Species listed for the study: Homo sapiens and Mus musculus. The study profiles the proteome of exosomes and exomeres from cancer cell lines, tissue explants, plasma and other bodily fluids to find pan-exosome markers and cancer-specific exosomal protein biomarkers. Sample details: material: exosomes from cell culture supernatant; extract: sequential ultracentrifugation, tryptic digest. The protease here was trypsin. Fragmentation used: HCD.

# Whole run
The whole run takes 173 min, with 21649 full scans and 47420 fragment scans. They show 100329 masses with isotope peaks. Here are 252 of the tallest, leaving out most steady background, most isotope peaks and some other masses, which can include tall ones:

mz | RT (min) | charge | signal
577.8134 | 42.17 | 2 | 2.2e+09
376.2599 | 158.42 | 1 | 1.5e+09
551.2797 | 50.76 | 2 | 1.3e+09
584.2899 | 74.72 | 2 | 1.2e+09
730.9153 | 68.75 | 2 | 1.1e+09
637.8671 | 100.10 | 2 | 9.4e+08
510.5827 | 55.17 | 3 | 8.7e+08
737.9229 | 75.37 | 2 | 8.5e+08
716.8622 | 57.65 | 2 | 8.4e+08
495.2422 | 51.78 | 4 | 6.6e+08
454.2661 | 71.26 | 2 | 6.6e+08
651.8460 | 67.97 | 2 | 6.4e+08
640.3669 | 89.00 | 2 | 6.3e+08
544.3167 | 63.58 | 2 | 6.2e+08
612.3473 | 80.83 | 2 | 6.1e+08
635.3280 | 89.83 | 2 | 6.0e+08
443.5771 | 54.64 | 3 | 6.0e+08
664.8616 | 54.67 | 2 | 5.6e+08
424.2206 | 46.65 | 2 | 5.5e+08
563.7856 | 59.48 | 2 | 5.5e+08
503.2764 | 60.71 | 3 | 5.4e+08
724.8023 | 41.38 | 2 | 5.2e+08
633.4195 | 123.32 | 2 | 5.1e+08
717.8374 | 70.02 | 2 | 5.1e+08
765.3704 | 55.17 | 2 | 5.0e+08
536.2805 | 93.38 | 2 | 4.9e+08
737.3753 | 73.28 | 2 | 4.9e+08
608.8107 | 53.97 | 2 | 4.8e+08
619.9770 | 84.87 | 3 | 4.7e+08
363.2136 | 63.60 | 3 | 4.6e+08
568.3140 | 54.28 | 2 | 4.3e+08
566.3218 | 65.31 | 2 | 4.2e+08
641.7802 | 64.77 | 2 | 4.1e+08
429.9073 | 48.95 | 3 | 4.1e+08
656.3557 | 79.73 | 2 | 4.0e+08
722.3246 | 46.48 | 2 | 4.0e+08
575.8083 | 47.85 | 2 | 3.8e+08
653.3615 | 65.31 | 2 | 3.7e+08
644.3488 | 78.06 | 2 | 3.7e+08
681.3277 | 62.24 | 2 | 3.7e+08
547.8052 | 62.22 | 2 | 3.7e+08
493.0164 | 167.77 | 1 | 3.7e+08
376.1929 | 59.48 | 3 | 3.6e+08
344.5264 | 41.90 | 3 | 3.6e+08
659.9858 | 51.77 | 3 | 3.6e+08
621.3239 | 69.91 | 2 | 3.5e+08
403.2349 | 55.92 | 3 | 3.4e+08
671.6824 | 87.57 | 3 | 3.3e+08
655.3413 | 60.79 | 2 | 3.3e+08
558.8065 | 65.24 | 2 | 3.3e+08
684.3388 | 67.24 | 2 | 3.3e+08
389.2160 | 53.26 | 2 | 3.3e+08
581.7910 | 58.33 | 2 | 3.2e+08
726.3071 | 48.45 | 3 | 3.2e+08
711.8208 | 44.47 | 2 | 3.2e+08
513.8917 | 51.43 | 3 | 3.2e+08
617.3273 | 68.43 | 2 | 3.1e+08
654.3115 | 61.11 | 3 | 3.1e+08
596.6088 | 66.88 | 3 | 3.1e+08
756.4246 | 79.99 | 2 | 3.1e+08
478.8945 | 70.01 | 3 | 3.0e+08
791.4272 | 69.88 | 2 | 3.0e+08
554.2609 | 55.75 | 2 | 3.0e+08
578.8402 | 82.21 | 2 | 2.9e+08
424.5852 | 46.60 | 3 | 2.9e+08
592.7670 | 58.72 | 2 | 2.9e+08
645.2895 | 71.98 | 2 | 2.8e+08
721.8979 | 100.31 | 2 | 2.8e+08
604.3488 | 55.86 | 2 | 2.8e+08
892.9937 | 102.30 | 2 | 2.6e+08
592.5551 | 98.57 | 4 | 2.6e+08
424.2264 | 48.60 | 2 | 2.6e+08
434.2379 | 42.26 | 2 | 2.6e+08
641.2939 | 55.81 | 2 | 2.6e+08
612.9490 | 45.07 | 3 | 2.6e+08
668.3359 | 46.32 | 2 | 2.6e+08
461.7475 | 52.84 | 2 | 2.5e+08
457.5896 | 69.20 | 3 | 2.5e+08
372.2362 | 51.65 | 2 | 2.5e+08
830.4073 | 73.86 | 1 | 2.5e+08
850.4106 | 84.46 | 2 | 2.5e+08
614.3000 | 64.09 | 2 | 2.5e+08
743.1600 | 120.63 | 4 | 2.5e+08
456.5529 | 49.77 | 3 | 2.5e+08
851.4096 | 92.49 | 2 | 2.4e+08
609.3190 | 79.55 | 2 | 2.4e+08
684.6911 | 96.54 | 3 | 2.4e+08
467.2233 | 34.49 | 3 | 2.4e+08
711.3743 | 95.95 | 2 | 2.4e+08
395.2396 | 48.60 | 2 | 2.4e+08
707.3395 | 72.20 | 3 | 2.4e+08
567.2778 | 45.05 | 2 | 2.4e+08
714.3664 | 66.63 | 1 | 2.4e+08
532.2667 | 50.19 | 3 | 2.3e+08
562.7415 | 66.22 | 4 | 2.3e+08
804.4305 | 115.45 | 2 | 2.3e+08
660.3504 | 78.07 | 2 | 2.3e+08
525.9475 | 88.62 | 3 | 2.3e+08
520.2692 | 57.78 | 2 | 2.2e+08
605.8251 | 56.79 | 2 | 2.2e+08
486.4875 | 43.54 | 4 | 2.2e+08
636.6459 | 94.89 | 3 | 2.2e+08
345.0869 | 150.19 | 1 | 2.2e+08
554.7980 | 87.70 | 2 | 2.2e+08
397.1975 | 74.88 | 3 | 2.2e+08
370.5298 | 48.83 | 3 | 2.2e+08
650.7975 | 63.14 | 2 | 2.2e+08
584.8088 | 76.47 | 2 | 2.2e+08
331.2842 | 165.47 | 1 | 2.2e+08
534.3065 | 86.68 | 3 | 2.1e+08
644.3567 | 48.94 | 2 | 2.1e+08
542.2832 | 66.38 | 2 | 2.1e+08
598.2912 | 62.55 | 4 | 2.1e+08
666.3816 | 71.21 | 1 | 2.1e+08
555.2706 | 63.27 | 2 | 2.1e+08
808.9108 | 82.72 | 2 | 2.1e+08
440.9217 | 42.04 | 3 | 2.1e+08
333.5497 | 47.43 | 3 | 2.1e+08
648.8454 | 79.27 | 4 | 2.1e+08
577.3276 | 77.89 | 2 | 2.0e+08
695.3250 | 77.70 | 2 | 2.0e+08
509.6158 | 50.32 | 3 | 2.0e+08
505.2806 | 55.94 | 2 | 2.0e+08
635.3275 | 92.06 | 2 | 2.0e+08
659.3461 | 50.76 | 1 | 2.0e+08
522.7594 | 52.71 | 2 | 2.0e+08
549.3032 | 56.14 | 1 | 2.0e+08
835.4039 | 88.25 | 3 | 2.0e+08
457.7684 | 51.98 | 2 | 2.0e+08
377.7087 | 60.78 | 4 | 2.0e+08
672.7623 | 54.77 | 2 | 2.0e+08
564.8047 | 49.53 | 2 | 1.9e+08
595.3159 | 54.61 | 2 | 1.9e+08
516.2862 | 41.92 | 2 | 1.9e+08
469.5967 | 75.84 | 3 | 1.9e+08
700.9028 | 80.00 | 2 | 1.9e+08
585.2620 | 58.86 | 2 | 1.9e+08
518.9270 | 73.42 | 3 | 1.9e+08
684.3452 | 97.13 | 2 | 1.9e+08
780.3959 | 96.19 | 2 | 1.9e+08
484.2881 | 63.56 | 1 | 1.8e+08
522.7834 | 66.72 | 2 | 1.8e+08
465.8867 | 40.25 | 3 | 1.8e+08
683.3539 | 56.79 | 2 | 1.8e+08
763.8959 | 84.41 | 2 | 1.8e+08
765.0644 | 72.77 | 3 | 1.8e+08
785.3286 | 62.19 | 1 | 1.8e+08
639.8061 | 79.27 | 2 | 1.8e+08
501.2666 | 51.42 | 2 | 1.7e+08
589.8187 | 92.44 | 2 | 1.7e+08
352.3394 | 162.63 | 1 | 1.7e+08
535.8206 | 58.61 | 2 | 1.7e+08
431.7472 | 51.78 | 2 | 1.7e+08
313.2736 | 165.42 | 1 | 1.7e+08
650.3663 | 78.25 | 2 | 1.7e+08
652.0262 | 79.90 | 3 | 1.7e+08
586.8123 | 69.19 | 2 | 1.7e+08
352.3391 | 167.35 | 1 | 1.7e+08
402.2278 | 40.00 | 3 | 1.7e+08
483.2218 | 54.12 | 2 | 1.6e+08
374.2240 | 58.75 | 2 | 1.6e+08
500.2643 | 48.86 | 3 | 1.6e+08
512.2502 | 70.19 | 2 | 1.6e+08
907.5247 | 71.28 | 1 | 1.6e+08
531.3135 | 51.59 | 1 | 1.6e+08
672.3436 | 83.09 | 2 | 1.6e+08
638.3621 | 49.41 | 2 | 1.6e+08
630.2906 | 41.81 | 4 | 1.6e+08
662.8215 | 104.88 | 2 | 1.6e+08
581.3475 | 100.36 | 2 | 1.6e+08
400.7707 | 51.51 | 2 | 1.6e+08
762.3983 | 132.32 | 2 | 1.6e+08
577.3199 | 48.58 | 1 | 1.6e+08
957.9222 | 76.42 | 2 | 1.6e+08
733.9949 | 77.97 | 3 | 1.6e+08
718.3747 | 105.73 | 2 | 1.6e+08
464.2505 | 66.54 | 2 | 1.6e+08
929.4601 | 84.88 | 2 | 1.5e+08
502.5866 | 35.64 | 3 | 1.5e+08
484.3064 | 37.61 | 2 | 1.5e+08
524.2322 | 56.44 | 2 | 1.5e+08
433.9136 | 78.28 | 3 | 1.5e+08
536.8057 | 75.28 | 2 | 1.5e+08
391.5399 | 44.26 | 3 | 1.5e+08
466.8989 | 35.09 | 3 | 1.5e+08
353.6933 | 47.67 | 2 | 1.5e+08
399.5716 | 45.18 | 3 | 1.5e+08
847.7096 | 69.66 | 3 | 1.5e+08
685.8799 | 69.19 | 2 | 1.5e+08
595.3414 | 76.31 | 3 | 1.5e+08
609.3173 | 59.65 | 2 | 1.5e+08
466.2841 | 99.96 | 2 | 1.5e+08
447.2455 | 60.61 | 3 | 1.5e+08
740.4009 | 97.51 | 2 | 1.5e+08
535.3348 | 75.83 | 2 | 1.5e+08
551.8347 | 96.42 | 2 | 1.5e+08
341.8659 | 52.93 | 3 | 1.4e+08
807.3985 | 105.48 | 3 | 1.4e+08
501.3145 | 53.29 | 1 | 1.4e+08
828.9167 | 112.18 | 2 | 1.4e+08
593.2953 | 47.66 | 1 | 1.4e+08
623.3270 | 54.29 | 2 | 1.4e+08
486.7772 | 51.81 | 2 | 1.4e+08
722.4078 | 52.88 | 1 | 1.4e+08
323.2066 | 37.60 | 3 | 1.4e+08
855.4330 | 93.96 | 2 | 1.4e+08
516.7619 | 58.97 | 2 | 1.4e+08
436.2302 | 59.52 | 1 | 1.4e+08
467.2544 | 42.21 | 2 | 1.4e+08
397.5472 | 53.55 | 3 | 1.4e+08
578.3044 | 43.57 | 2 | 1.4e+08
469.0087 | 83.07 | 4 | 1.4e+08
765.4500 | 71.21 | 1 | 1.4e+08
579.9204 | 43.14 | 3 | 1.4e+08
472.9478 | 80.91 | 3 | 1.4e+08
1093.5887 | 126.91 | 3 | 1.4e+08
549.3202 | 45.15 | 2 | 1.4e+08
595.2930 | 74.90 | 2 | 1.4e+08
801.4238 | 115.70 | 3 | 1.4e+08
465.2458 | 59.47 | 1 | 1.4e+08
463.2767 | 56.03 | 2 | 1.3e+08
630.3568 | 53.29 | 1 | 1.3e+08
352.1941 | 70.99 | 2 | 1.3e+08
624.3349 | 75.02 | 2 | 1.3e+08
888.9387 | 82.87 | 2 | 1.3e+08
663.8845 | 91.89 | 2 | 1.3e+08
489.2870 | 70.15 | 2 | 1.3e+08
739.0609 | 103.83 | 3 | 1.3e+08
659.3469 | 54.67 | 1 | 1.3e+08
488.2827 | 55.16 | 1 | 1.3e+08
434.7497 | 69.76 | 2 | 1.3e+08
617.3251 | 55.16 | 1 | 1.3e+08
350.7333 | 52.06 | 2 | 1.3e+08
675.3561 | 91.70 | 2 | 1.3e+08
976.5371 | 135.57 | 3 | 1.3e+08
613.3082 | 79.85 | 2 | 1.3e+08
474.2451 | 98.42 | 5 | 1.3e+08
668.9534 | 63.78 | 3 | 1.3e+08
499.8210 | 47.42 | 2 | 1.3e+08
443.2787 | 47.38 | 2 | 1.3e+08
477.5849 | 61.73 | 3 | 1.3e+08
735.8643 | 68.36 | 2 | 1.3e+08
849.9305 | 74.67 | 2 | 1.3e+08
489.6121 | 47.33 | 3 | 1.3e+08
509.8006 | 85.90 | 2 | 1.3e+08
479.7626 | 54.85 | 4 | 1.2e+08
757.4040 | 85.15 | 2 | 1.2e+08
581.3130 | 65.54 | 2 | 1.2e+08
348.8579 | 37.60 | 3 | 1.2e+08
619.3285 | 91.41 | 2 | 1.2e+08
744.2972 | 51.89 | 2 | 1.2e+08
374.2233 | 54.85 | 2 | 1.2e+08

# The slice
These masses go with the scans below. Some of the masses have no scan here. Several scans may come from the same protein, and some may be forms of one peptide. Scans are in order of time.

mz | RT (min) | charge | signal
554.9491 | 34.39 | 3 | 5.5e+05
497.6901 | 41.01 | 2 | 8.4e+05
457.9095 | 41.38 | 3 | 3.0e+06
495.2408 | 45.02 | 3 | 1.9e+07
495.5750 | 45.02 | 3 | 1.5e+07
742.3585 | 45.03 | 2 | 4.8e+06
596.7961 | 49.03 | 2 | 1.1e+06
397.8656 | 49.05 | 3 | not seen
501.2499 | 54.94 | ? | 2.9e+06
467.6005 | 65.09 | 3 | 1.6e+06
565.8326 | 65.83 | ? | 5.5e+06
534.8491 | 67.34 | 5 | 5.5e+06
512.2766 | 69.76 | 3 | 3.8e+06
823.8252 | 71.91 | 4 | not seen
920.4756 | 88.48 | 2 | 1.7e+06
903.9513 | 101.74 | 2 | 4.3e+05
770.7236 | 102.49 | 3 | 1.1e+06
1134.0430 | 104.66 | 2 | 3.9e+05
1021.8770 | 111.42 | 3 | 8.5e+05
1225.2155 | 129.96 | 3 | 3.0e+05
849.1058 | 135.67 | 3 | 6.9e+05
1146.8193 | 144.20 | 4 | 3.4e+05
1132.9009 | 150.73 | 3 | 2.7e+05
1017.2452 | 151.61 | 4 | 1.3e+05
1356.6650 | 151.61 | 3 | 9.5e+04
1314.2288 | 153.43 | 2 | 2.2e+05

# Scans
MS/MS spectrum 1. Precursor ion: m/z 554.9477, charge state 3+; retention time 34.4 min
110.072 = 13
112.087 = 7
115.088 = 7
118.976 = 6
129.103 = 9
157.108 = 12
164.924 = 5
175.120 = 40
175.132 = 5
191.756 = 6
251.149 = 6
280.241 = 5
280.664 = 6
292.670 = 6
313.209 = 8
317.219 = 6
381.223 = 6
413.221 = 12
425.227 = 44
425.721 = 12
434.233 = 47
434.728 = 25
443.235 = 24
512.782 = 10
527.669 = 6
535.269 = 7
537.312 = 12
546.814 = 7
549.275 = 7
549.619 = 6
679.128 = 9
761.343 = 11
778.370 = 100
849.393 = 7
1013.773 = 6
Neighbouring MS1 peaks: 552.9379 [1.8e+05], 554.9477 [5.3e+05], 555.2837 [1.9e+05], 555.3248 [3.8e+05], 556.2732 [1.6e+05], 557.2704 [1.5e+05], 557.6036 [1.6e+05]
Candidates, best first: unknown

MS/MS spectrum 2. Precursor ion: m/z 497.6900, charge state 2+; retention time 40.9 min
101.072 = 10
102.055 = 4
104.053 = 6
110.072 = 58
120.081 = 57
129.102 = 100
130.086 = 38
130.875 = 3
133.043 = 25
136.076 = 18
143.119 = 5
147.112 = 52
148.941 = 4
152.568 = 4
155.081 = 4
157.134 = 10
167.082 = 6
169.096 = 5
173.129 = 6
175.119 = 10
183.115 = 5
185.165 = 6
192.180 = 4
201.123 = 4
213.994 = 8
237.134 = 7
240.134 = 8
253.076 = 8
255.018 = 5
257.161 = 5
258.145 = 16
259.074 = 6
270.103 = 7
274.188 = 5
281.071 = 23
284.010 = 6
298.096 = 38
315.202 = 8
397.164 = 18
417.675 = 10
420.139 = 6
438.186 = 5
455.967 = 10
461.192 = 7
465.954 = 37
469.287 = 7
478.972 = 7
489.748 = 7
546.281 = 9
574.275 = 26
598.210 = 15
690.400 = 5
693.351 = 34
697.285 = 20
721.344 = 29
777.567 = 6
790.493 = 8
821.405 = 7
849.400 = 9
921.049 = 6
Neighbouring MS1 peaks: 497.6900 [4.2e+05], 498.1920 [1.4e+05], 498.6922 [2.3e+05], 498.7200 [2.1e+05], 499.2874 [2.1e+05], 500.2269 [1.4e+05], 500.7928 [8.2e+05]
Candidates, best first:
#1 C[+57.0215]HVC[+57.0215]C[+57.0215]MK	98%
Source protein: Disintegrin and metalloproteinase domain-containing protein 10 (ADAM10, O14672)
Ion assignments: {"y1": 147.112, "y3": 438.186, "y4": 598.210, "y5": 697.285, "y6^2": 417.675, "b2": 298.096, "b3": 397.164, "y1-H2O": 129.102, "y1-NH3": 130.086, "a1": 133.043, "a2": 270.103, "int. VC[+57.0215]C[+57.0215]": 420.139, "imm M": 104.053, "imm H": 110.072}

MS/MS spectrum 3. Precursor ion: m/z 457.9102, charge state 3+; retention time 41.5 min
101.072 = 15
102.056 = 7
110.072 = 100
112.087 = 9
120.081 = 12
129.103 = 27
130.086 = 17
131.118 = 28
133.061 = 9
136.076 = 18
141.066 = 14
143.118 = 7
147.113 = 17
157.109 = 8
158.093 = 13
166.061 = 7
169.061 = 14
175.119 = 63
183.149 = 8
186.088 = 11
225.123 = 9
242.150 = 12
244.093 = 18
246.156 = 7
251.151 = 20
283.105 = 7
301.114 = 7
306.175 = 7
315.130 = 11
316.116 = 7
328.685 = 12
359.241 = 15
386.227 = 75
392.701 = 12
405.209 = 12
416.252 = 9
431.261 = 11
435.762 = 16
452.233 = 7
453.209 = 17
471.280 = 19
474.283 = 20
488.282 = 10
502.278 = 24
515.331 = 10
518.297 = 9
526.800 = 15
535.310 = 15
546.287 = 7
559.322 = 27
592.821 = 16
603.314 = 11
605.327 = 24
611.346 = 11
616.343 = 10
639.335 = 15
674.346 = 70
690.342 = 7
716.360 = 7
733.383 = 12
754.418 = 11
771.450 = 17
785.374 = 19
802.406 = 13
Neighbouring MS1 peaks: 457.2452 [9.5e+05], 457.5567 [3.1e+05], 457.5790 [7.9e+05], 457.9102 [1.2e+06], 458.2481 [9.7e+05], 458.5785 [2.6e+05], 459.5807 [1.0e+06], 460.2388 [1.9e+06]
Candidates, best first:
#1 ANDQAVPIETRR as its M+2 isotope	90%
Source protein: Protocadherin Fat 4 (FAT4, Q6V0I7)
Ion assignments: {"y1": 175.119, "y6": 771.450, "y6^2": 386.227, "y7^2": 435.762, "y8^2": 471.280, "y9^2": 535.310, "y10^2": 592.821, "b2": 186.088, "b3": 301.114, "y1-H2O": 157.109, "y6-NH3": 754.418, "y9-NH3^2": 526.800, "b2-NH3": 169.061, "b3-H2O": 283.105, "a2": 158.093, "int. DQA": 315.130, "imm Q": 101.072, "imm E": 102.056, "imm R-NH3": 112.087}

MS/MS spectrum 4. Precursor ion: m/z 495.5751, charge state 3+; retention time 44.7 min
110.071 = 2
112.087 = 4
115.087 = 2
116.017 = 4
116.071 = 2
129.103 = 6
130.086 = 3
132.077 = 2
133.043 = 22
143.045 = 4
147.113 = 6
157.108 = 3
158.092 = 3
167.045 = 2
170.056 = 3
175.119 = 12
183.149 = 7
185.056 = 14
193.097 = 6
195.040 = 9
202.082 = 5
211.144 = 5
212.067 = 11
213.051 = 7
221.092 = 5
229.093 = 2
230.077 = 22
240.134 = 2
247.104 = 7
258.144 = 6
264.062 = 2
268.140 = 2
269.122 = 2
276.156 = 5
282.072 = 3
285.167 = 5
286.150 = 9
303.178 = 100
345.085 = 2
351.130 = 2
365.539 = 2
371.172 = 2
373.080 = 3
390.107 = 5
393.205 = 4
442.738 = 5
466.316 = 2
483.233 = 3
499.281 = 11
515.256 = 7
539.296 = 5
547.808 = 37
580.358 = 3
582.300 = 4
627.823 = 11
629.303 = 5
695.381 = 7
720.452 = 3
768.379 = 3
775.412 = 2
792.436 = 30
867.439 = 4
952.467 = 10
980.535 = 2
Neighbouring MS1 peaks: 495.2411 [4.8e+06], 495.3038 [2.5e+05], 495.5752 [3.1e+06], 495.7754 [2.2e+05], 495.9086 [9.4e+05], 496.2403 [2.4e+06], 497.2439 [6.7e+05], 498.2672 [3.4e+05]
Candidates, best first:
#1 DNC[+57.0215]PLVRNPDQR as its M+1 isotope	99%
Source protein: Cartilage oligomeric matrix protein (COMP, P49747)
Ion assignments: {"y1": 175.119, "y2": 303.178, "y4": 515.256, "y5": 629.303, "y6^2": 393.205, "y7^2": 442.738, "y8^2": 499.281, "y9^2": 547.808, "y9^3": 365.539, "y10^2": 627.823, "b2": 230.077, "b3": 390.107, "y1-H2O": 157.108, "y1-NH3": 158.092, "y2-H2O": 285.167, "y2-NH3": 286.150, "y6-NH3": 768.379, "y7-NH3": 867.439, "y8-NH3": 980.535, "y9-NH3^2": 539.296, "b2-H2O": 212.067, "b2-NH3": 213.051, "b3-NH3": 373.080, "a2": 202.082, "int. PL-CO": 183.149, "int. PL": 211.144, "int. C[+57.0215]PL": 371.172, "int. PLVR": 466.316, "int. RNPD": 483.233, "int. PLVRN": 580.358, "imm R-NH3": 112.087, "imm C(cam)": 133.043}

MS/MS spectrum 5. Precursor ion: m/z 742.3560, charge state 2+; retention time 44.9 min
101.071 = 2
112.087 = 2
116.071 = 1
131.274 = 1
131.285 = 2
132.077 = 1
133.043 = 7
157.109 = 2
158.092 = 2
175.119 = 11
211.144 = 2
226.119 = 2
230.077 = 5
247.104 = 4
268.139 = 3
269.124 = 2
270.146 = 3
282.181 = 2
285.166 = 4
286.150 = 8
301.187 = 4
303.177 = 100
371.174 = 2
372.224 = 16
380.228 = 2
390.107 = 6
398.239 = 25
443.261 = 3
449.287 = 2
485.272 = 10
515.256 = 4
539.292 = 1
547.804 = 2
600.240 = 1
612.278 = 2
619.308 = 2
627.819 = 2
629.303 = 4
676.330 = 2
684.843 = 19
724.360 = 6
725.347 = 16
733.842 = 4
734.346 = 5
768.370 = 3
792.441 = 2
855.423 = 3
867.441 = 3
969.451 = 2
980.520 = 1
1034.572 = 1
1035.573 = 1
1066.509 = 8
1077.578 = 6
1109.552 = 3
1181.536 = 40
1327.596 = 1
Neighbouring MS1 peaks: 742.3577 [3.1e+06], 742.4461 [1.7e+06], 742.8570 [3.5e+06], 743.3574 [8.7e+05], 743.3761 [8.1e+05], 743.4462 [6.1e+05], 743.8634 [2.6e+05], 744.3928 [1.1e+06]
Candidates, best first:
#1 DNC[+57.0215]PLVRNPDQR	99%
Source protein: Cartilage oligomeric matrix protein (COMP, P49747)
Ion assignments: {"y1": 175.119, "y2": 303.177, "y4": 515.256, "y5": 629.303, "y9^2": 547.804, "y10^2": 627.819, "y11^2": 684.843, "b2": 230.077, "b3": 390.107, "b5": 600.240, "b8": 969.451, "b9": 1066.509, "b10": 1181.536, "y1-H2O": 157.109, "y1-NH3": 158.092, "y2-H2O": 285.166, "y2-NH3": 286.150, "y5-NH3": 612.278, "y6-NH3": 768.370, "y7-NH3": 867.441, "y8-NH3": 980.520, "y9-NH3": 1077.578, "y9-NH3^2": 539.292, "y10-NH3^2": 619.308, "y11-NH3^2": 676.330, "parent-NH3^2": 733.842, "int. PL": 211.144, "int. C[+57.0215]PL": 371.174, "imm Q": 101.071, "imm R-NH3": 112.087, "imm C(cam)": 133.043, "parent-NH3^2+i": 734.346}

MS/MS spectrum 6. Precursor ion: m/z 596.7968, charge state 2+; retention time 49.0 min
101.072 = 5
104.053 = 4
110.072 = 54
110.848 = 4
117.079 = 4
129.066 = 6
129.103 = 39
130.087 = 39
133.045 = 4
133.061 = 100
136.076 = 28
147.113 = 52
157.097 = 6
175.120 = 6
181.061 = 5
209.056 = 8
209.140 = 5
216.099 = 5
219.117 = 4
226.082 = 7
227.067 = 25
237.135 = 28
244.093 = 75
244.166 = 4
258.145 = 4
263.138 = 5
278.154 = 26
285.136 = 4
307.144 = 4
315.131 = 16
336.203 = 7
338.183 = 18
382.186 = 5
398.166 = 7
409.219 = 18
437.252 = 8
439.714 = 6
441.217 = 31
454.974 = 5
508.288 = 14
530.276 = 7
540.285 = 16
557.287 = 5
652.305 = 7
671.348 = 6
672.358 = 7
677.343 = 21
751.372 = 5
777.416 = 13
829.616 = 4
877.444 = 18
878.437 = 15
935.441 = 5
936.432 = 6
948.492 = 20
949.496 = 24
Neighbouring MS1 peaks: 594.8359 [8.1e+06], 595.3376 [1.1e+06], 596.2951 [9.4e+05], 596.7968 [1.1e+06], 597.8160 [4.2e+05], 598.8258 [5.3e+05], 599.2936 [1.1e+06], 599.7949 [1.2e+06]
Candidates, best first:
#1 DQATVHVYMK as its M+1 isotope	99%
Source protein: Protocadherin Fat 4 (FAT4, Q6V0I7)
Ion assignments: {"y1": 147.113, "y2": 278.154, "y3": 441.217, "y4": 540.285, "y5": 677.343, "y8": 948.492, "b2": 244.093, "b3": 315.131, "b6": 652.305, "b7": 751.372, "y1-H2O": 129.103, "y1-NH3": 130.087, "b2-H2O": 226.082, "b2-NH3": 227.067, "b4-H2O": 398.166, "a2": 216.099, "int. VH-CO": 209.140, "int. VH": 237.135, "int. VY": 263.138, "int. VHV": 336.203, "int. TVH": 338.183, "int. ATVH": 409.219, "int. TVHV": 437.252, "imm Q": 101.072, "imm M": 104.053, "imm H": 110.072, "imm Y": 136.076, "y8+i": 949.496}

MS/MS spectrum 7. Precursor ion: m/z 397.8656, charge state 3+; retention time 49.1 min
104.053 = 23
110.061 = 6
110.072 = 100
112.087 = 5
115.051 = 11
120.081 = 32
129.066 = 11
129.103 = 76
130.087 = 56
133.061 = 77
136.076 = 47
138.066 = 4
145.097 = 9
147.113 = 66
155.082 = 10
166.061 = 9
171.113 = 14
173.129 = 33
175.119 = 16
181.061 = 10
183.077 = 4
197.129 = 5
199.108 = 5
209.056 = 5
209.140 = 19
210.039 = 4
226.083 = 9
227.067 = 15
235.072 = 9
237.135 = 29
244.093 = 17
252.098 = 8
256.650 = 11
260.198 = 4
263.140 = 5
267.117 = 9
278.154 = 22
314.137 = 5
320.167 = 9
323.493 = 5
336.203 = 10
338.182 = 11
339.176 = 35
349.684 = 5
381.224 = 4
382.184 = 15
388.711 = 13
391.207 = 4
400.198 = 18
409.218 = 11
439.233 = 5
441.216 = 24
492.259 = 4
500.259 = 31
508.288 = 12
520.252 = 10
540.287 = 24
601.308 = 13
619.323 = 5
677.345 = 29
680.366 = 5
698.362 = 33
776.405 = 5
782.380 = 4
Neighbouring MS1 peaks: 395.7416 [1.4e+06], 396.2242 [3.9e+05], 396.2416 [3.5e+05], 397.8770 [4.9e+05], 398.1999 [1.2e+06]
Candidates, best first:
#1 DQATVHVYMK	99%
Source protein: Protocadherin Fat 4 (FAT4, Q6V0I7)
Ion assignments: {"y1": 147.113, "y2": 278.154, "y3": 441.216, "y4": 540.287, "y5": 677.345, "y5^2": 339.176, "y6^2": 388.711, "y7^2": 439.233, "b2": 244.093, "y1-H2O": 129.103, "y1-NH3": 130.087, "b2-H2O": 226.083, "b2-NH3": 227.067, "int. VH-CO": 209.140, "int. VH": 237.135, "int. VY": 263.140, "int. VHV": 336.203, "int. TVH": 338.182, "int. HVY": 400.198, "int. ATVH": 409.218, "imm M": 104.053, "imm H": 110.072, "imm Y": 136.076}

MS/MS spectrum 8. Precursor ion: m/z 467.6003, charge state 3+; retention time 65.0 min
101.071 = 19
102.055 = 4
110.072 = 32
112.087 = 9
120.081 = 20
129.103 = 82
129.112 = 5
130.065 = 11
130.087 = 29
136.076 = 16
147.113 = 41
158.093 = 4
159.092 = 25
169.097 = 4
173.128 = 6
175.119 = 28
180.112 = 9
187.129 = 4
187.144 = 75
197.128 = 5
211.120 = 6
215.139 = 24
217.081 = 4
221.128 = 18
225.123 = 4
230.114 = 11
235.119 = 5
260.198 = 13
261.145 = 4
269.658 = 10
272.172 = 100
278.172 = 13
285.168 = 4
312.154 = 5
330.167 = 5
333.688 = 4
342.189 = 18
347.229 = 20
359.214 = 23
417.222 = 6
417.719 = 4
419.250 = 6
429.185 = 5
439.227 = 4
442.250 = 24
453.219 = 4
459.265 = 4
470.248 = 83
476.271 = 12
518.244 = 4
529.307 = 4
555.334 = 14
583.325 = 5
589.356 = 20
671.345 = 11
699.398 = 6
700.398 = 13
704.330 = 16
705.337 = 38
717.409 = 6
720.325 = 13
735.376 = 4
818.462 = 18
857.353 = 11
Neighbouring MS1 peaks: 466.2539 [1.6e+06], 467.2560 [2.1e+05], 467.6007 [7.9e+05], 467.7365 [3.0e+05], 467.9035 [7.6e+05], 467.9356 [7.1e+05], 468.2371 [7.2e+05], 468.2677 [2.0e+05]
Candidates, best first:
#1 ARNQITQLESLK	99%
Source protein: Centrosomal protein of 55 kDa (CEP55, Q53EZ4)
Ion assignments: {"y1": 147.113, "y2": 260.198, "y3": 347.229, "y4": 476.271, "y5": 589.356, "y6": 717.409, "y6^2": 359.214, "y7": 818.462, "b3": 342.189, "b4": 470.248, "b5": 583.325, "y1-H2O": 129.103, "y1-NH3": 130.087, "y6-H2O": 699.398, "b2-NH3": 211.120, "b4-NH3": 453.219, "b6-H2O^2": 333.688, "a4": 442.250, "a5": 555.334, "int. LES-H2O": 312.154, "int. LES": 330.167, "imm Q": 101.071, "imm E": 102.055, "imm R-NH3": 112.087, "imm R": 129.112}

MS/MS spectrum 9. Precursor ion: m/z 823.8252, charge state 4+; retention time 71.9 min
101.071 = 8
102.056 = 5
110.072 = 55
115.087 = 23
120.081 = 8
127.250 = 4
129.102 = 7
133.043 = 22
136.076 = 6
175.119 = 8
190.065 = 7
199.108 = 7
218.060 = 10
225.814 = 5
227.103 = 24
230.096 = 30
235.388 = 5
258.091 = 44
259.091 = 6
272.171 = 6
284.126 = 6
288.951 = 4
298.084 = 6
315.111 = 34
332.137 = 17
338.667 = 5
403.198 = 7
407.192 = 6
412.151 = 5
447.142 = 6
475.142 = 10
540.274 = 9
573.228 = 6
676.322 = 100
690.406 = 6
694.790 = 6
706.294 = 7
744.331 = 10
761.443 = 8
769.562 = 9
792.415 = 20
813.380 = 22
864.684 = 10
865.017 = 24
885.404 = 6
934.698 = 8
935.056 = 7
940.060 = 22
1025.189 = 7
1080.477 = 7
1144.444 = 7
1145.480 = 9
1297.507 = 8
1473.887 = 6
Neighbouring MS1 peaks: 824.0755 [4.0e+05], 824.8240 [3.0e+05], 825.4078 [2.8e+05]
Candidates, best first:
#1 C[+57.0215]GPC[+57.0215]PAGFTGNGSH[+15.9949]C[+57.0215]TDVNEC[+57.0215]NAHPC[+57.0215]FPR	25%
#2 C[+57.0215]GPC[+57.0215]P[+15.9949]AGFTGNGSHC[+57.0215]TDVNEC[+57.0215]NAHPC[+57.0215]FPR	5%
Source protein: Cartilage oligomeric matrix protein (COMP, P49747), if the peptide is right
Ion assignments for the leading candidate: {"y1": 175.119, "y2": 272.171, "y5": 676.322, "y5^2": 338.667, "y6": 813.380, "y6^2": 407.192, "y17^3": 706.294, "y19^2": 1144.444, "y22^3": 865.017, "y25^3": 940.060, "y27^4": 769.562, "b2": 218.060, "b3": 315.111, "b4": 475.142, "a1": 133.043, "a2": 190.065, "int. PC[+57.0215]-CO": 230.096, "int. PC[+57.0215]": 258.091, "imm E": 102.056, "imm H": 110.072, "imm F": 120.081}

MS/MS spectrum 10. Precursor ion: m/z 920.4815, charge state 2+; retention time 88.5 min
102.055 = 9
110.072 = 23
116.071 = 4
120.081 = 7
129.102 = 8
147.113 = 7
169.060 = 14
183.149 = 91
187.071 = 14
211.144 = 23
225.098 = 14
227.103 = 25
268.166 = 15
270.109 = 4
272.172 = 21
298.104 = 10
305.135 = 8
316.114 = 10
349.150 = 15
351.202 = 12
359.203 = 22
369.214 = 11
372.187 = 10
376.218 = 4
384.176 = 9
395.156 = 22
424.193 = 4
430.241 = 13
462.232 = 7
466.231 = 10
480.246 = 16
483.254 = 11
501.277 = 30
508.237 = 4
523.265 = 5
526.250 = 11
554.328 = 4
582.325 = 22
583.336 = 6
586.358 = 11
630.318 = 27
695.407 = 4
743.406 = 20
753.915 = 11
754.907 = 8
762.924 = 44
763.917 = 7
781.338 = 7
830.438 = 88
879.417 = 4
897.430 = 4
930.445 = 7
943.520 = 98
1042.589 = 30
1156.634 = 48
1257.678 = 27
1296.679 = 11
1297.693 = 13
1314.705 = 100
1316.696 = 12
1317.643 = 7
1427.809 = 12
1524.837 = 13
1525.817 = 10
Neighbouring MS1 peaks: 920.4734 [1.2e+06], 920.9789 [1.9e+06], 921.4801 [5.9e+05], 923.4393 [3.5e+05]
Candidates, best first:
#1 EGEPIGTNVISIEAASPR	90%
Source protein: Protocadherin Fat 4 (FAT4, Q6V0I7)
Ion assignments: {"y2": 272.172, "y3": 359.203, "y4": 430.241, "y5": 501.277, "y6": 630.318, "y7": 743.406, "y8": 830.438, "y9": 943.520, "y10": 1042.589, "y11": 1156.634, "y12": 1257.678, "y13": 1314.705, "y15": 1524.837, "y15^2": 762.924, "b2": 187.071, "b3": 316.114, "b5": 526.250, "b9": 897.430, "y13-H2O": 1296.679, "y15-H2O^2": 753.915, "b2-H2O": 169.060, "b3-H2O": 298.104, "b4-H2O": 395.156, "b5-H2O": 508.237, "b8-NH3": 781.338, "b9-H2O": 879.417, "a1": 102.055, "int. PI-CO": 183.149, "int. PI": 211.144, "int. EP": 227.103, "int. PIG": 268.166, "int. PIGT": 369.214, "int. GTNV": 372.187, "int. PIGTN": 483.254, "int. PIGTNV": 582.325, "y13-H2O+i": 1297.693}

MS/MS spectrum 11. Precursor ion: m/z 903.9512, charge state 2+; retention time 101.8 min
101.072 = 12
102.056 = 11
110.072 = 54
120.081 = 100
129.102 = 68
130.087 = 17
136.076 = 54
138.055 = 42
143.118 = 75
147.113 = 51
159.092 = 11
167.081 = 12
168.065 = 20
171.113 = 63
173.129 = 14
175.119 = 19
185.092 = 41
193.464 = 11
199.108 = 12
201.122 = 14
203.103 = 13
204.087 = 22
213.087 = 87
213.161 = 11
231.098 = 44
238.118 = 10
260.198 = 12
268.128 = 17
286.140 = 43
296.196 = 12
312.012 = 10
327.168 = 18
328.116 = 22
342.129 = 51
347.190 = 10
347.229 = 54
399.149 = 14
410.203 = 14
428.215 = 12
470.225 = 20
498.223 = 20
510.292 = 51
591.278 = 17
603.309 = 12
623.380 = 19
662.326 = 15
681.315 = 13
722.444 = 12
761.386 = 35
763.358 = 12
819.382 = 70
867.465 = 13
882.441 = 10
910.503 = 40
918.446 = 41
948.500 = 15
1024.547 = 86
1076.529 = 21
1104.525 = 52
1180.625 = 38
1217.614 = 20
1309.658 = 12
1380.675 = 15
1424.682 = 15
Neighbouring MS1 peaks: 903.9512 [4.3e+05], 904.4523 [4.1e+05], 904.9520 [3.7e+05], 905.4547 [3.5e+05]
Candidates, best first:
#1 AVDPDEGVNGMVLYSLK	99%
Source protein: Protocadherin Fat 4 (FAT4, Q6V0I7)
Ion assignments: {"y1": 147.113, "y2": 260.198, "y3": 347.229, "y4": 510.292, "y5": 623.380, "y6": 722.444, "y8": 910.503, "y9": 1024.547, "y11": 1180.625, "y12": 1309.658, "y13": 1424.682, "y14^2": 761.386, "b2": 171.113, "b3": 286.140, "b5": 498.223, "y1-H2O": 129.102, "y1-NH3": 130.087, "b3-H2O": 268.128, "a2": 143.118, "a5": 470.225, "int. DPD": 328.116, "int. PDE": 342.129, "int. PDEG": 399.149, "imm E": 102.056, "imm Y": 136.076}

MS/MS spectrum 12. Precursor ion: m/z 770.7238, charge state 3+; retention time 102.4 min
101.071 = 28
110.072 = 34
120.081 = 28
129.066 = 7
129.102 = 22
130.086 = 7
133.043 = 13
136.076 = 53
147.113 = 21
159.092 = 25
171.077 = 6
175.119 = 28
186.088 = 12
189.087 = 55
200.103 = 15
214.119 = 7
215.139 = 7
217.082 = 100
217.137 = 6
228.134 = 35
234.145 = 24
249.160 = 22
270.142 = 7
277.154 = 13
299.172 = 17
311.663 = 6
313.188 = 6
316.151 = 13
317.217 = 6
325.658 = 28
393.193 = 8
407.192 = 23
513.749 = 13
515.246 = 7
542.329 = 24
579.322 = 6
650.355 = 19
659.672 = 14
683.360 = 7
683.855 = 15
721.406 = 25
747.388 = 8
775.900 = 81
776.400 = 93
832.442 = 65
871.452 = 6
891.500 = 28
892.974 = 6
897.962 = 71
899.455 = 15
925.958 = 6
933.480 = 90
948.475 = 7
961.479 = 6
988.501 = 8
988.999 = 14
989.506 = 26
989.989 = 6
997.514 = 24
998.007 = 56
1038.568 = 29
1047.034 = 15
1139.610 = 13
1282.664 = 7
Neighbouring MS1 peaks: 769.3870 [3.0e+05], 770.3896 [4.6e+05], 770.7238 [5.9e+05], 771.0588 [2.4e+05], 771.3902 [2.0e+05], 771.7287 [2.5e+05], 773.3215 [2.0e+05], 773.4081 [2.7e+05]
Candidates, best first:
#1 RNHNQYVNPSGVATFFESIK as its M+2 isotope	50%
Source protein: Protocadherin Fat 4 (FAT4, Q6V0I7), if the peptide is right
Ion assignments: {"y1": 147.113, "y7": 871.452, "y12": 1282.664, "b5^2": 325.658, "b6^2": 407.192, "b8^2": 513.749, "y1-H2O": 129.102, "y1-NH3": 130.086, "imm Q": 101.071, "imm H": 110.072, "imm F": 120.081, "imm Y": 136.076}

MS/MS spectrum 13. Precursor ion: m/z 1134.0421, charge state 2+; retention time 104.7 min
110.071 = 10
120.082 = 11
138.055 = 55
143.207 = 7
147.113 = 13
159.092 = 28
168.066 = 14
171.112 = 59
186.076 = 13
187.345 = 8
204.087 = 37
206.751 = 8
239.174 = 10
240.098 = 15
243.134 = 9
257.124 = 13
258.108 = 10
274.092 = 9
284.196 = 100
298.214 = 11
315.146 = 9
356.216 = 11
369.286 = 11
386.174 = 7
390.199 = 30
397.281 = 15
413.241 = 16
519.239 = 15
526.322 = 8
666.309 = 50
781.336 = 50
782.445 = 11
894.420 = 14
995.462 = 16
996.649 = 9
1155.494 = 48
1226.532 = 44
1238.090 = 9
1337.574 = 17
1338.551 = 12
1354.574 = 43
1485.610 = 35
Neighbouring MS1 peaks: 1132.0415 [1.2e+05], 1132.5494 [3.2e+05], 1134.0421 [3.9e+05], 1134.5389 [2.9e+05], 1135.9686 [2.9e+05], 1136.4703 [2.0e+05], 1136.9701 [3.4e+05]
Candidates, best first:
#1 VALLEQQMQAC[+57.0215]TLDFENEK	99%
Source protein: Centrosomal protein of 55 kDa (CEP55, Q53EZ4)
Ion assignments: {"y1": 147.113, "y3": 390.199, "y4": 519.239, "y5": 666.309, "y6": 781.336, "y7": 894.420, "y8": 995.462, "y9": 1155.494, "y10": 1226.532, "b2": 171.112, "b3": 284.196, "b4": 397.281, "b5": 526.322, "b7": 782.445, "y11-NH3": 1337.574, "a4": 369.286, "int. EQ-H2O": 240.098, "int. LE": 243.134, "int. QQ": 257.124, "int. EQ": 258.108, "int. ALL": 298.214, "int. LLE": 356.216, "imm F": 120.082}

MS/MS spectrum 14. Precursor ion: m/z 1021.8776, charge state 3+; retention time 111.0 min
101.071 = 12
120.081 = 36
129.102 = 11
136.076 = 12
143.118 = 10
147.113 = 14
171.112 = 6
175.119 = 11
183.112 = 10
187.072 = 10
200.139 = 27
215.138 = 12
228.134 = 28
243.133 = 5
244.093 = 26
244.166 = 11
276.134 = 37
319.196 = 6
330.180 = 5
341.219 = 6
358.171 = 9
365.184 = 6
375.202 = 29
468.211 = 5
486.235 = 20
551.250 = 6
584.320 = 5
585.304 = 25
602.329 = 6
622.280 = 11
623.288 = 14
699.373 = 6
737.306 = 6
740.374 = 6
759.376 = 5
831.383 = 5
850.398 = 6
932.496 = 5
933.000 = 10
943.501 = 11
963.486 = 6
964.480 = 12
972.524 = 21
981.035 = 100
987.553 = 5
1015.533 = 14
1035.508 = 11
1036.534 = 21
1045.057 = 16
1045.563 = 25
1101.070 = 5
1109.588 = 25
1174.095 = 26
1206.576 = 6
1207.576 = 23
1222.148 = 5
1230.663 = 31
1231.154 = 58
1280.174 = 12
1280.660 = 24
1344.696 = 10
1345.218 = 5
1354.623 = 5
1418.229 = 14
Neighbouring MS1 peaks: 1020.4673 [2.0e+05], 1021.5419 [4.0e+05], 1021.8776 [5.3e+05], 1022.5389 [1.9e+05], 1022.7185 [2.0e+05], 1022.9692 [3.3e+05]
Candidates, best first:
#1 QVFQVLEEQPPGTLVGTIQTRPGFTYR as its M+2 isotope	90%
Source protein: Protocadherin Fat 4 (FAT4, Q6V0I7)
Ion assignments: {"y1": 175.119, "y6": 740.374, "y17^2": 932.496, "y18^2": 981.035, "y19^2": 1045.057, "y20^2": 1109.588, "y21^2": 1174.095, "y22^2": 1230.663, "y23^2": 1280.174, "b2": 228.134, "b3": 375.202, "b5": 602.329, "y18-NH3^2": 972.524, "y19-NH3^2": 1036.534, "y20-NH3^2": 1101.070, "y22-NH3^2": 1222.148, "b3-NH3": 358.171, "b4-NH3": 486.235, "b5-H2O": 584.320, "b5-NH3": 585.304, "a1": 101.071, "a2": 200.139, "parent-NH3^3": 1015.533, "int. TL": 215.138, "int. LE": 243.133, "int. FQ": 276.134, "int. QVL": 341.219, "imm F": 120.081, "imm Y": 136.076, "y17^2+i": 933.000, "y19^2+i": 1045.563}

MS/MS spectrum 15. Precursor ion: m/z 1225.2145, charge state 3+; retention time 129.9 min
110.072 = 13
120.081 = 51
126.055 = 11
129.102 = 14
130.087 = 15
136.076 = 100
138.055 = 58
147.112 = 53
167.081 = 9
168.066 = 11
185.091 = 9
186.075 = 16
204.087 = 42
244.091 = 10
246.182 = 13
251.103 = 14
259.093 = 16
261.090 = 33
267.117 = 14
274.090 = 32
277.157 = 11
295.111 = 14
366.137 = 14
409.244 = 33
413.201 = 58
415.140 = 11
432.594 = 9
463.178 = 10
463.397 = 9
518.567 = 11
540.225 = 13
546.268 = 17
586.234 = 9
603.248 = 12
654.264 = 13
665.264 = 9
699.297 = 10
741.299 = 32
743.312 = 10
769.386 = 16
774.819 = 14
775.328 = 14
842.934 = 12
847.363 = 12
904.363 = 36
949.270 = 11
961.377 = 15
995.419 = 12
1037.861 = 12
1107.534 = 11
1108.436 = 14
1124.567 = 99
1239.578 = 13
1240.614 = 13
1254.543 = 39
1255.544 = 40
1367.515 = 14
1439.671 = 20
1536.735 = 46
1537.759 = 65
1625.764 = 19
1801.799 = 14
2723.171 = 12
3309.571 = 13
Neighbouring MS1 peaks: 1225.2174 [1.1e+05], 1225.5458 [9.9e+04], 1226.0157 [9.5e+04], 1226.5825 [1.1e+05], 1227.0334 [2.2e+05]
Candidates, best first:
#1 HC[+57.0215]ELNSYGFEELSYMEFPSLDPNNNYIYVK as its M+1 isotope	90%
Source protein: Protocadherin Fat 4 (FAT4, Q6V0I7)
Ion assignments: {"y1": 147.112, "y2": 246.182, "y3": 409.244, "y9": 1124.567, "y10": 1239.578, "b4": 540.225, "b5": 654.264, "b6": 741.299, "b7": 904.363, "b8": 961.377, "b9": 1108.436, "b16^2": 995.419, "y1-H2O": 129.102, "y1-NH3": 130.087, "y9-NH3": 1107.534, "b13-H2O^2": 774.819, "b13-NH3^2": 775.328, "int. PSLD": 413.201, "int. GFEE": 463.178, "int. PNNNY": 603.248, "imm H": 110.072, "imm F": 120.081, "imm Y": 136.076}

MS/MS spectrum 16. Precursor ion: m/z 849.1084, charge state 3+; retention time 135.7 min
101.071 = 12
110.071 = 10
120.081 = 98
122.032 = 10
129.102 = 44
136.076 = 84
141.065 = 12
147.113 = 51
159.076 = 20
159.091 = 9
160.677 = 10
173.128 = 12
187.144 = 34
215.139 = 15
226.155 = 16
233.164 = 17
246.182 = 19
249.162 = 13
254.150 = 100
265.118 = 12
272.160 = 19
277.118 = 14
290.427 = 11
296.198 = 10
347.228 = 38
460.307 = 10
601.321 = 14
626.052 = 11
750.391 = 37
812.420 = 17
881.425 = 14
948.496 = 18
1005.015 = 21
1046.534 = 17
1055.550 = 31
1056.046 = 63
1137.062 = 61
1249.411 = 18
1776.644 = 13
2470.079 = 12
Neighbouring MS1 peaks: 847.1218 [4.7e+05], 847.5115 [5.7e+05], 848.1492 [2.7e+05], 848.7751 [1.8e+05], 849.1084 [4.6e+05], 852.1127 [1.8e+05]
Candidates, best first:
#1 GTIYTNAEIDREFANLFELTVK as its M+1 isotope	90%
Source protein: Protocadherin Fat 4 (FAT4, Q6V0I7)
Ion assignments: {"y1": 147.113, "y2": 246.182, "y3": 347.228, "y4": 460.307, "y17^2": 1005.015, "y18^2": 1055.550, "y19^2": 1137.062, "b2": 159.076, "b3": 272.160, "y1-H2O": 129.102, "y18-H2O^2": 1046.534, "b2-H2O": 141.065, "b3-H2O": 254.150, "int. TI-CO": 187.144, "int. TI": 215.139, "int. YT": 265.118, "int. EF": 277.118, "imm F": 120.081, "imm Y": 136.076, "y18^2+i": 1056.046}

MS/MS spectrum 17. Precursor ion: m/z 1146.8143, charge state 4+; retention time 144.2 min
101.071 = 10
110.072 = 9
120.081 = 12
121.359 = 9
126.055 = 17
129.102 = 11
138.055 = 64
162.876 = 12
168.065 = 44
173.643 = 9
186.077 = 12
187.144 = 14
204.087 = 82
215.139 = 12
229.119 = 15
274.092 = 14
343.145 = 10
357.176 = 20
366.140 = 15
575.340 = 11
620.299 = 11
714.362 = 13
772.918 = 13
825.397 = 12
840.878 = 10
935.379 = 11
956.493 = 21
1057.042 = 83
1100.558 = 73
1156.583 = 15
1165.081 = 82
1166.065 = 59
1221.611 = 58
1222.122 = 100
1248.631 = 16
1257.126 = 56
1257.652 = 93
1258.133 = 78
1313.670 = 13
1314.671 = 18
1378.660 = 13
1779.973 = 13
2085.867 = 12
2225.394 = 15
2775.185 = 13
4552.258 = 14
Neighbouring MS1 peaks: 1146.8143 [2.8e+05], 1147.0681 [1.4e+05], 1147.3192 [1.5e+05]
Candidates, best first:
#1 TLQELEELQN[+0.9840]DSEAIDQLALESPEVQDLQLEREMALATNR as its M+1 isotope	45%
#2 TLQELEELQNDSEAIDQLALESPEVQDLQLEREMALATNR as its M+2 isotope	25%
#3 TLQELEELQ[+0.9840]NDSEAIDQLALESPEVQDLQLEREMALATNR as its M+1 isotope	10%
#4 TLQELEELQNDSEAIDQ[+0.9840]LALESPEVQDLQLEREMALATNR as its M+1 isotope	10%
Source protein: Vacuolar protein sorting-associated protein 37C (VPS37C, A5D8V6)
Ion assignments for the leading candidate: {"y13^2": 772.918, "y18^2": 1057.042, "y19^2": 1100.558, "y20^2": 1165.081, "y21^2": 1221.611, "y22^2": 1257.126, "y23^2": 1313.670, "b2": 215.139, "b6": 714.362, "b8": 956.493, "y20-NH3^2": 1156.583, "y22-NH3^2": 1248.631, "b7-H2O": 825.397, "a2": 187.144, "int. LQN[+0.9840]": 357.176, "imm Q": 101.071, "y21^2+i": 1222.122}

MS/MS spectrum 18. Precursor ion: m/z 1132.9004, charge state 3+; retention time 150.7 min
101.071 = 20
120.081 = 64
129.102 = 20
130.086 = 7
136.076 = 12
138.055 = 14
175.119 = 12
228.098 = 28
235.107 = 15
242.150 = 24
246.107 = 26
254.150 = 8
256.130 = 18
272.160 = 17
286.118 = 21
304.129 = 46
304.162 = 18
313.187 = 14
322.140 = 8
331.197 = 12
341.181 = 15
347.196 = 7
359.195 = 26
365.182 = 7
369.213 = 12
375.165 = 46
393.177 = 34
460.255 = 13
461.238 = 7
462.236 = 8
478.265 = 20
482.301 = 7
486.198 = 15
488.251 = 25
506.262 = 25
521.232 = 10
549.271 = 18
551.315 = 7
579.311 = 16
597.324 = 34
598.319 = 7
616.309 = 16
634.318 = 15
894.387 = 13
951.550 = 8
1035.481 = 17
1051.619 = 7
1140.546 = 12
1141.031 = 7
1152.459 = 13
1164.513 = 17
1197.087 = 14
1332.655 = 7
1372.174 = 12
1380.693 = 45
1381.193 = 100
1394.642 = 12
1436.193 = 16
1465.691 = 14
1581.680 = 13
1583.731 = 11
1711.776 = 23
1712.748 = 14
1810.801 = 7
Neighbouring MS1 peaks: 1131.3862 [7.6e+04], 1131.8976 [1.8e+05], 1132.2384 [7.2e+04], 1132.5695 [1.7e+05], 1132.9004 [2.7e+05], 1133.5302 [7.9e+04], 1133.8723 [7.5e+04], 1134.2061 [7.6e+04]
Candidates, best first:
#1 FSSALQPGTLLDLLQ[+0.9840]VEGMKIEEESEAMAEK as its M+2 isotope	60%
#2 FSSALQPGTLLDLLQVEGMKIEEESEAMAEK as its M+3 isotope	30%
Source protein: Vacuolar protein sorting-associated protein 37C (VPS37C, A5D8V6)
Ion assignments for the leading candidate: {"y3": 347.196, "y5": 549.271, "y8": 894.387, "y10": 1152.459, "y20^2": 1140.546, "y21^2": 1197.087, "y24^2": 1332.655, "y25^2": 1381.193, "b2": 235.107, "b3": 322.140, "b4": 393.177, "b5": 506.262, "b6": 634.318, "y1-H2O": 129.102, "y1-NH3": 130.086, "y25-H2O^2": 1372.174, "y26-H2O^2": 1436.193, "b3-H2O": 304.129, "b4-H2O": 375.165, "b5-H2O": 488.251, "b6-H2O": 616.309, "a4": 365.182, "a5": 478.265, "int. SSA-H2O": 228.098, "int. LQ": 242.150, "int. SSA": 246.107, "int. SAL-H2O": 254.150, "int. PGT": 256.130, "int. SAL": 272.160, "int. ALQ": 313.187, "int. SSAL": 359.195, "int. PGTL": 369.213, "int. PGTLL": 482.301, "int. PGTLLD": 597.324, "imm Q": 101.071, "imm F": 120.081}

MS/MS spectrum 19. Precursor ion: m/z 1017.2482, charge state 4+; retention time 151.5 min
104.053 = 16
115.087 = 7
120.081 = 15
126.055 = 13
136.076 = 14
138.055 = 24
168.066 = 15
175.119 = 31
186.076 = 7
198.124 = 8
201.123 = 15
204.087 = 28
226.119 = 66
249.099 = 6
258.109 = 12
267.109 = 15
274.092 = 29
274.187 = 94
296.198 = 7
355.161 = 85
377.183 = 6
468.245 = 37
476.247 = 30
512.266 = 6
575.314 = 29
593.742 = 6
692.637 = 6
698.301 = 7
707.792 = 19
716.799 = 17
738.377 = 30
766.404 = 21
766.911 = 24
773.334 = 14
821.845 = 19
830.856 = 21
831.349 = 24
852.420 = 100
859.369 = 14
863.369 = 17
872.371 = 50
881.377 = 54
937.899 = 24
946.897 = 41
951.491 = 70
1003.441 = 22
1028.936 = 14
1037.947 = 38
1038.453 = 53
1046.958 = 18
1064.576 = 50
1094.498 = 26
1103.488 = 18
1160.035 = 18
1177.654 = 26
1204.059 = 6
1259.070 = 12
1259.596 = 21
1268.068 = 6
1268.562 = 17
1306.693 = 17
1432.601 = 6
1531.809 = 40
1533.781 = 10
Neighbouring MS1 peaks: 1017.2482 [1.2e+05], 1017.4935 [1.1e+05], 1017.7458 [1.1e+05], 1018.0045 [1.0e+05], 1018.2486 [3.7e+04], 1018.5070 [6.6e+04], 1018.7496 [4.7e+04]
Candidates, best first:
#1 EHSGRYEC[+57.0215]QGLDLDTMISLLSEPQELLVNYVSDVR	99%
Source protein: Cell surface glycoprotein MUC18 (MCAM, P43121)
Ion assignments: {"y1": 175.119, "y2": 274.187, "y4": 476.247, "y5": 575.314, "y6": 738.377, "y7": 852.420, "y8": 951.491, "y9": 1064.576, "y10": 1177.654, "y11": 1306.693, "y13": 1531.809, "y13^2": 766.404, "b2": 267.109, "b7": 859.369, "b12": 1432.601, "b12^2": 716.799, "b13^2": 773.334, "b14^2": 830.856, "b15^2": 881.377, "b16^2": 946.897, "b17^2": 1003.441, "b18^2": 1046.958, "b18^3": 698.301, "b19^2": 1103.488, "b20^2": 1160.035, "b22^2": 1268.068, "b2-H2O": 249.099, "b10-H2O^2": 593.742, "b12-H2O^2": 707.792, "b14-H2O^2": 821.845, "b15-H2O^2": 872.371, "b16-H2O^2": 937.899, "b18-H2O^2": 1037.947, "b18-NH3^2": 1038.453, "b19-H2O^2": 1094.498, "b22-H2O^2": 1259.070, "int. PQ-CO": 198.124, "int. IS": 201.123, "int. PQ": 226.119, "int. QE": 258.109, "int. EPQ": 355.161, "int. VNY": 377.183, "int. PQEL": 468.245, "imm M": 104.053, "imm Y": 136.076, "y13^2+i": 766.911, "b22^2+i": 1268.562}

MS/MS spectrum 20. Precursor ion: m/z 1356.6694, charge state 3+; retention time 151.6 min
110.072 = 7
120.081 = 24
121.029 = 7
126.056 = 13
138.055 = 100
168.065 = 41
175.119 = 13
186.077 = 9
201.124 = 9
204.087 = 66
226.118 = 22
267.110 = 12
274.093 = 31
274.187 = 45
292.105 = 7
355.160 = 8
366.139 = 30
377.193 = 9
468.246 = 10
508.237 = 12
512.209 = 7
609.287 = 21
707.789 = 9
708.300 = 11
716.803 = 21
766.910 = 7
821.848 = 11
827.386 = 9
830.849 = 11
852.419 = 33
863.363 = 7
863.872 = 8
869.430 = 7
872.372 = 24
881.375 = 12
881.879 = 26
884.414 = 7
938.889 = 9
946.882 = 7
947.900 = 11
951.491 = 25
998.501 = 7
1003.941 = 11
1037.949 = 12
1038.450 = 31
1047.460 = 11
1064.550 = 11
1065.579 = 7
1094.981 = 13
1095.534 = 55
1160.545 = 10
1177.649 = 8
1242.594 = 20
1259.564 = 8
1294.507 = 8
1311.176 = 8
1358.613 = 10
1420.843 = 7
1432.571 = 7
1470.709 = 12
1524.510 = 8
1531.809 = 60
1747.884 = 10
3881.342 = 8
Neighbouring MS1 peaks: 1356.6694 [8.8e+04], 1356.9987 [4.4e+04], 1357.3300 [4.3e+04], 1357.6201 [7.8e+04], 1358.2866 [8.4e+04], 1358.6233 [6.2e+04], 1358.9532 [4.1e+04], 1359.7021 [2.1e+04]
Candidates, best first:
#1 EHSGRYEC[+57.0215]QGLDLDTMISLLSEPQELLVNYVSDVR as its M+2 isotope	90%
Source protein: Cell surface glycoprotein MUC18 (MCAM, P43121)
Ion assignments: {"y1": 175.119, "y2": 274.187, "y7": 852.419, "y8": 951.491, "y10": 1177.649, "y13": 1531.809, "y15": 1747.884, "b2": 267.110, "b12": 1432.571, "b12^2": 716.803, "b14^2": 830.849, "b15^2": 881.375, "b16^2": 946.882, "b12-H2O^2": 707.789, "b12-NH3^2": 708.300, "b14-H2O^2": 821.848, "b15-H2O^2": 872.372, "b18-H2O^2": 1037.949, "b18-NH3^2": 1038.450, "b19-NH3^2": 1094.981, "b22-NH3^2": 1259.564, "int. EPQ": 355.160, "int. GRY": 377.193, "int. PQEL": 468.246, "imm H": 110.072, "b15^2+i": 881.879}

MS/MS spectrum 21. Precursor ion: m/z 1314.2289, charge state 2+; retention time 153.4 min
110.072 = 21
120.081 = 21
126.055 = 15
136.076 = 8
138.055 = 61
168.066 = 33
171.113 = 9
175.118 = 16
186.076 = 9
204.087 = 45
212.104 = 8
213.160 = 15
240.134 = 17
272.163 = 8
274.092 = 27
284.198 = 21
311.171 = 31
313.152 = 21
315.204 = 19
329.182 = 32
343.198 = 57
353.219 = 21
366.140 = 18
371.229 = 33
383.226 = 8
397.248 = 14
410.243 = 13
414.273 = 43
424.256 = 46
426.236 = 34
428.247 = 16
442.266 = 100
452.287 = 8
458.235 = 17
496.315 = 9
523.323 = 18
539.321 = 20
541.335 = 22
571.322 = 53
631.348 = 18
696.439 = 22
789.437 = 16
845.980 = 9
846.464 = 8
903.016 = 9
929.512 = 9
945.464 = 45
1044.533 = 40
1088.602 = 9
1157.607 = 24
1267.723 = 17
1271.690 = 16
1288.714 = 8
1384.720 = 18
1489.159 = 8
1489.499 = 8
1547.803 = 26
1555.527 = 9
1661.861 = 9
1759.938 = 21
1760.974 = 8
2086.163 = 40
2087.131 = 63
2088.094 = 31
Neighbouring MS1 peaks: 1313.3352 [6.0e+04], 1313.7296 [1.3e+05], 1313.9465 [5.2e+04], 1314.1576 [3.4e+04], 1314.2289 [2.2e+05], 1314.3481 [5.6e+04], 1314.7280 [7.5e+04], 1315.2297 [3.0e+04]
Candidates, best first:
#1 VASALVPSQLIYNLIVSATDLGPER as its M+1 isotope	90%
#2 VASALVPSQ[+0.9840]LIYNLIVSATDLGPER	10%
Source protein: Protocadherin Fat 4 (FAT4, Q6V0I7)
Ion assignments for the leading candidate: {"y1": 175.118, "y4": 458.235, "y5": 571.322, "y9": 945.464, "y10": 1044.533, "y11": 1157.607, "y14": 1547.803, "b2": 171.113, "b4": 329.182, "b5": 442.266, "b6": 541.335, "b3-H2O": 240.134, "b4-H2O": 311.171, "b5-H2O": 424.256, "b6-H2O": 523.323, "a5": 414.273, "int. SAL": 272.163, "int. ALV": 284.198, "int. PSQ": 313.152, "int. ASAL": 343.198, "int. SALV": 371.229, "int. PSQL": 426.236, "int. PSQLI": 539.321, "imm Y": 136.076}

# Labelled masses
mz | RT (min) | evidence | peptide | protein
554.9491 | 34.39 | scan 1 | no label | -
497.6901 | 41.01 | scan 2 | C[+57.0215]HVC[+57.0215]C[+57.0215]MK | ADAM10
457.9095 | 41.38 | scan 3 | ANDQAVPIETRR as its M+2 isotope | FAT4
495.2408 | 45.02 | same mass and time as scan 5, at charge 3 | DNC[+57.0215]PLVRNPDQR | COMP
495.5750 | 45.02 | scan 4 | DNC[+57.0215]PLVRNPDQR as its M+1 isotope | COMP
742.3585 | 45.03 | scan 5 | DNC[+57.0215]PLVRNPDQR | COMP
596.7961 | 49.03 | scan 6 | DQATVHVYMK as its M+1 isotope | FAT4
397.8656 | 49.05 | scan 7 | DQATVHVYMK | FAT4
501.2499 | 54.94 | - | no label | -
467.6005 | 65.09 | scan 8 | ARNQITQLESLK | CEP55
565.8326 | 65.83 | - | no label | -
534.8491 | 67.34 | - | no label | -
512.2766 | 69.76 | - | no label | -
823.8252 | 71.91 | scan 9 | C[+57.0215]GPC[+57.0215]PAGFTGNGSH[+15.9949]C[+57.0215]TDVNEC[+57.0215]NAHPC[+57.0215]FPR (only a guess) | COMP, if the peptide is right
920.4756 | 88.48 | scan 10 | EGEPIGTNVISIEAASPR | FAT4
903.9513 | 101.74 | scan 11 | AVDPDEGVNGMVLYSLK | FAT4
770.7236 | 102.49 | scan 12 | RNHNQYVNPSGVATFFESIK as its M+2 isotope (only a guess) | FAT4, if the peptide is right
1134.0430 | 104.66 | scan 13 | VALLEQQMQAC[+57.0215]TLDFENEK | CEP55
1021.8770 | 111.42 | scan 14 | QVFQVLEEQPPGTLVGTIQTRPGFTYR as its M+2 isotope | FAT4
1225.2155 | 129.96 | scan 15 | HC[+57.0215]ELNSYGFEELSYMEFPSLDPNNNYIYVK as its M+1 isotope | FAT4
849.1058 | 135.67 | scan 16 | GTIYTNAEIDREFANLFELTVK as its M+1 isotope | FAT4
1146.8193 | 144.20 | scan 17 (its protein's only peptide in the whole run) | TLQELEELQN[+0.9840]DSEAIDQLALESPEVQDLQLEREMALATNR as its M+1 isotope (uncertain) | VPS37C (rests on one peptide)
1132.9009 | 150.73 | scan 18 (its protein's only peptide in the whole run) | FSSALQPGTLLDLLQ[+0.9840]VEGMKIEEESEAMAEK as its M+2 isotope (uncertain) | VPS37C (rests on one peptide)
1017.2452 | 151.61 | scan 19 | EHSGRYEC[+57.0215]QGLDLDTMISLLSEPQELLVNYVSDVR | MCAM
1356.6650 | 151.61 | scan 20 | EHSGRYEC[+57.0215]QGLDLDTMISLLSEPQELLVNYVSDVR as its M+2 isotope | MCAM
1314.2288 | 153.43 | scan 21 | VASALVPSQLIYNLIVSATDLGPER as its M+1 isotope | FAT4

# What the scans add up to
- Scans 3, 6, 7, 10, 11, 14, 15, 16 and 21: 8 peptides of Protocadherin Fat 4 (FAT4, Q6V0I7). These scans cover residues 47-73, 917-933, 1192-1201, 1476-1509, 1586-1610, 1640-1657 and 3972-4001 of its 4981 residues. Scan 12 may belong here too.
- Scans 8 and 13: 2 peptides of Centrosomal protein of 55 kDa (CEP55, Q53EZ4). These scans cover residues 349-367 and 387-398 of its 464 residues.
- Scans 17 and 18: 2 peptides of Vacuolar protein sorting-associated protein 37C (VPS37C, A5D8V6). These scans cover residues 8-47 and 91-121 of its 355 residues.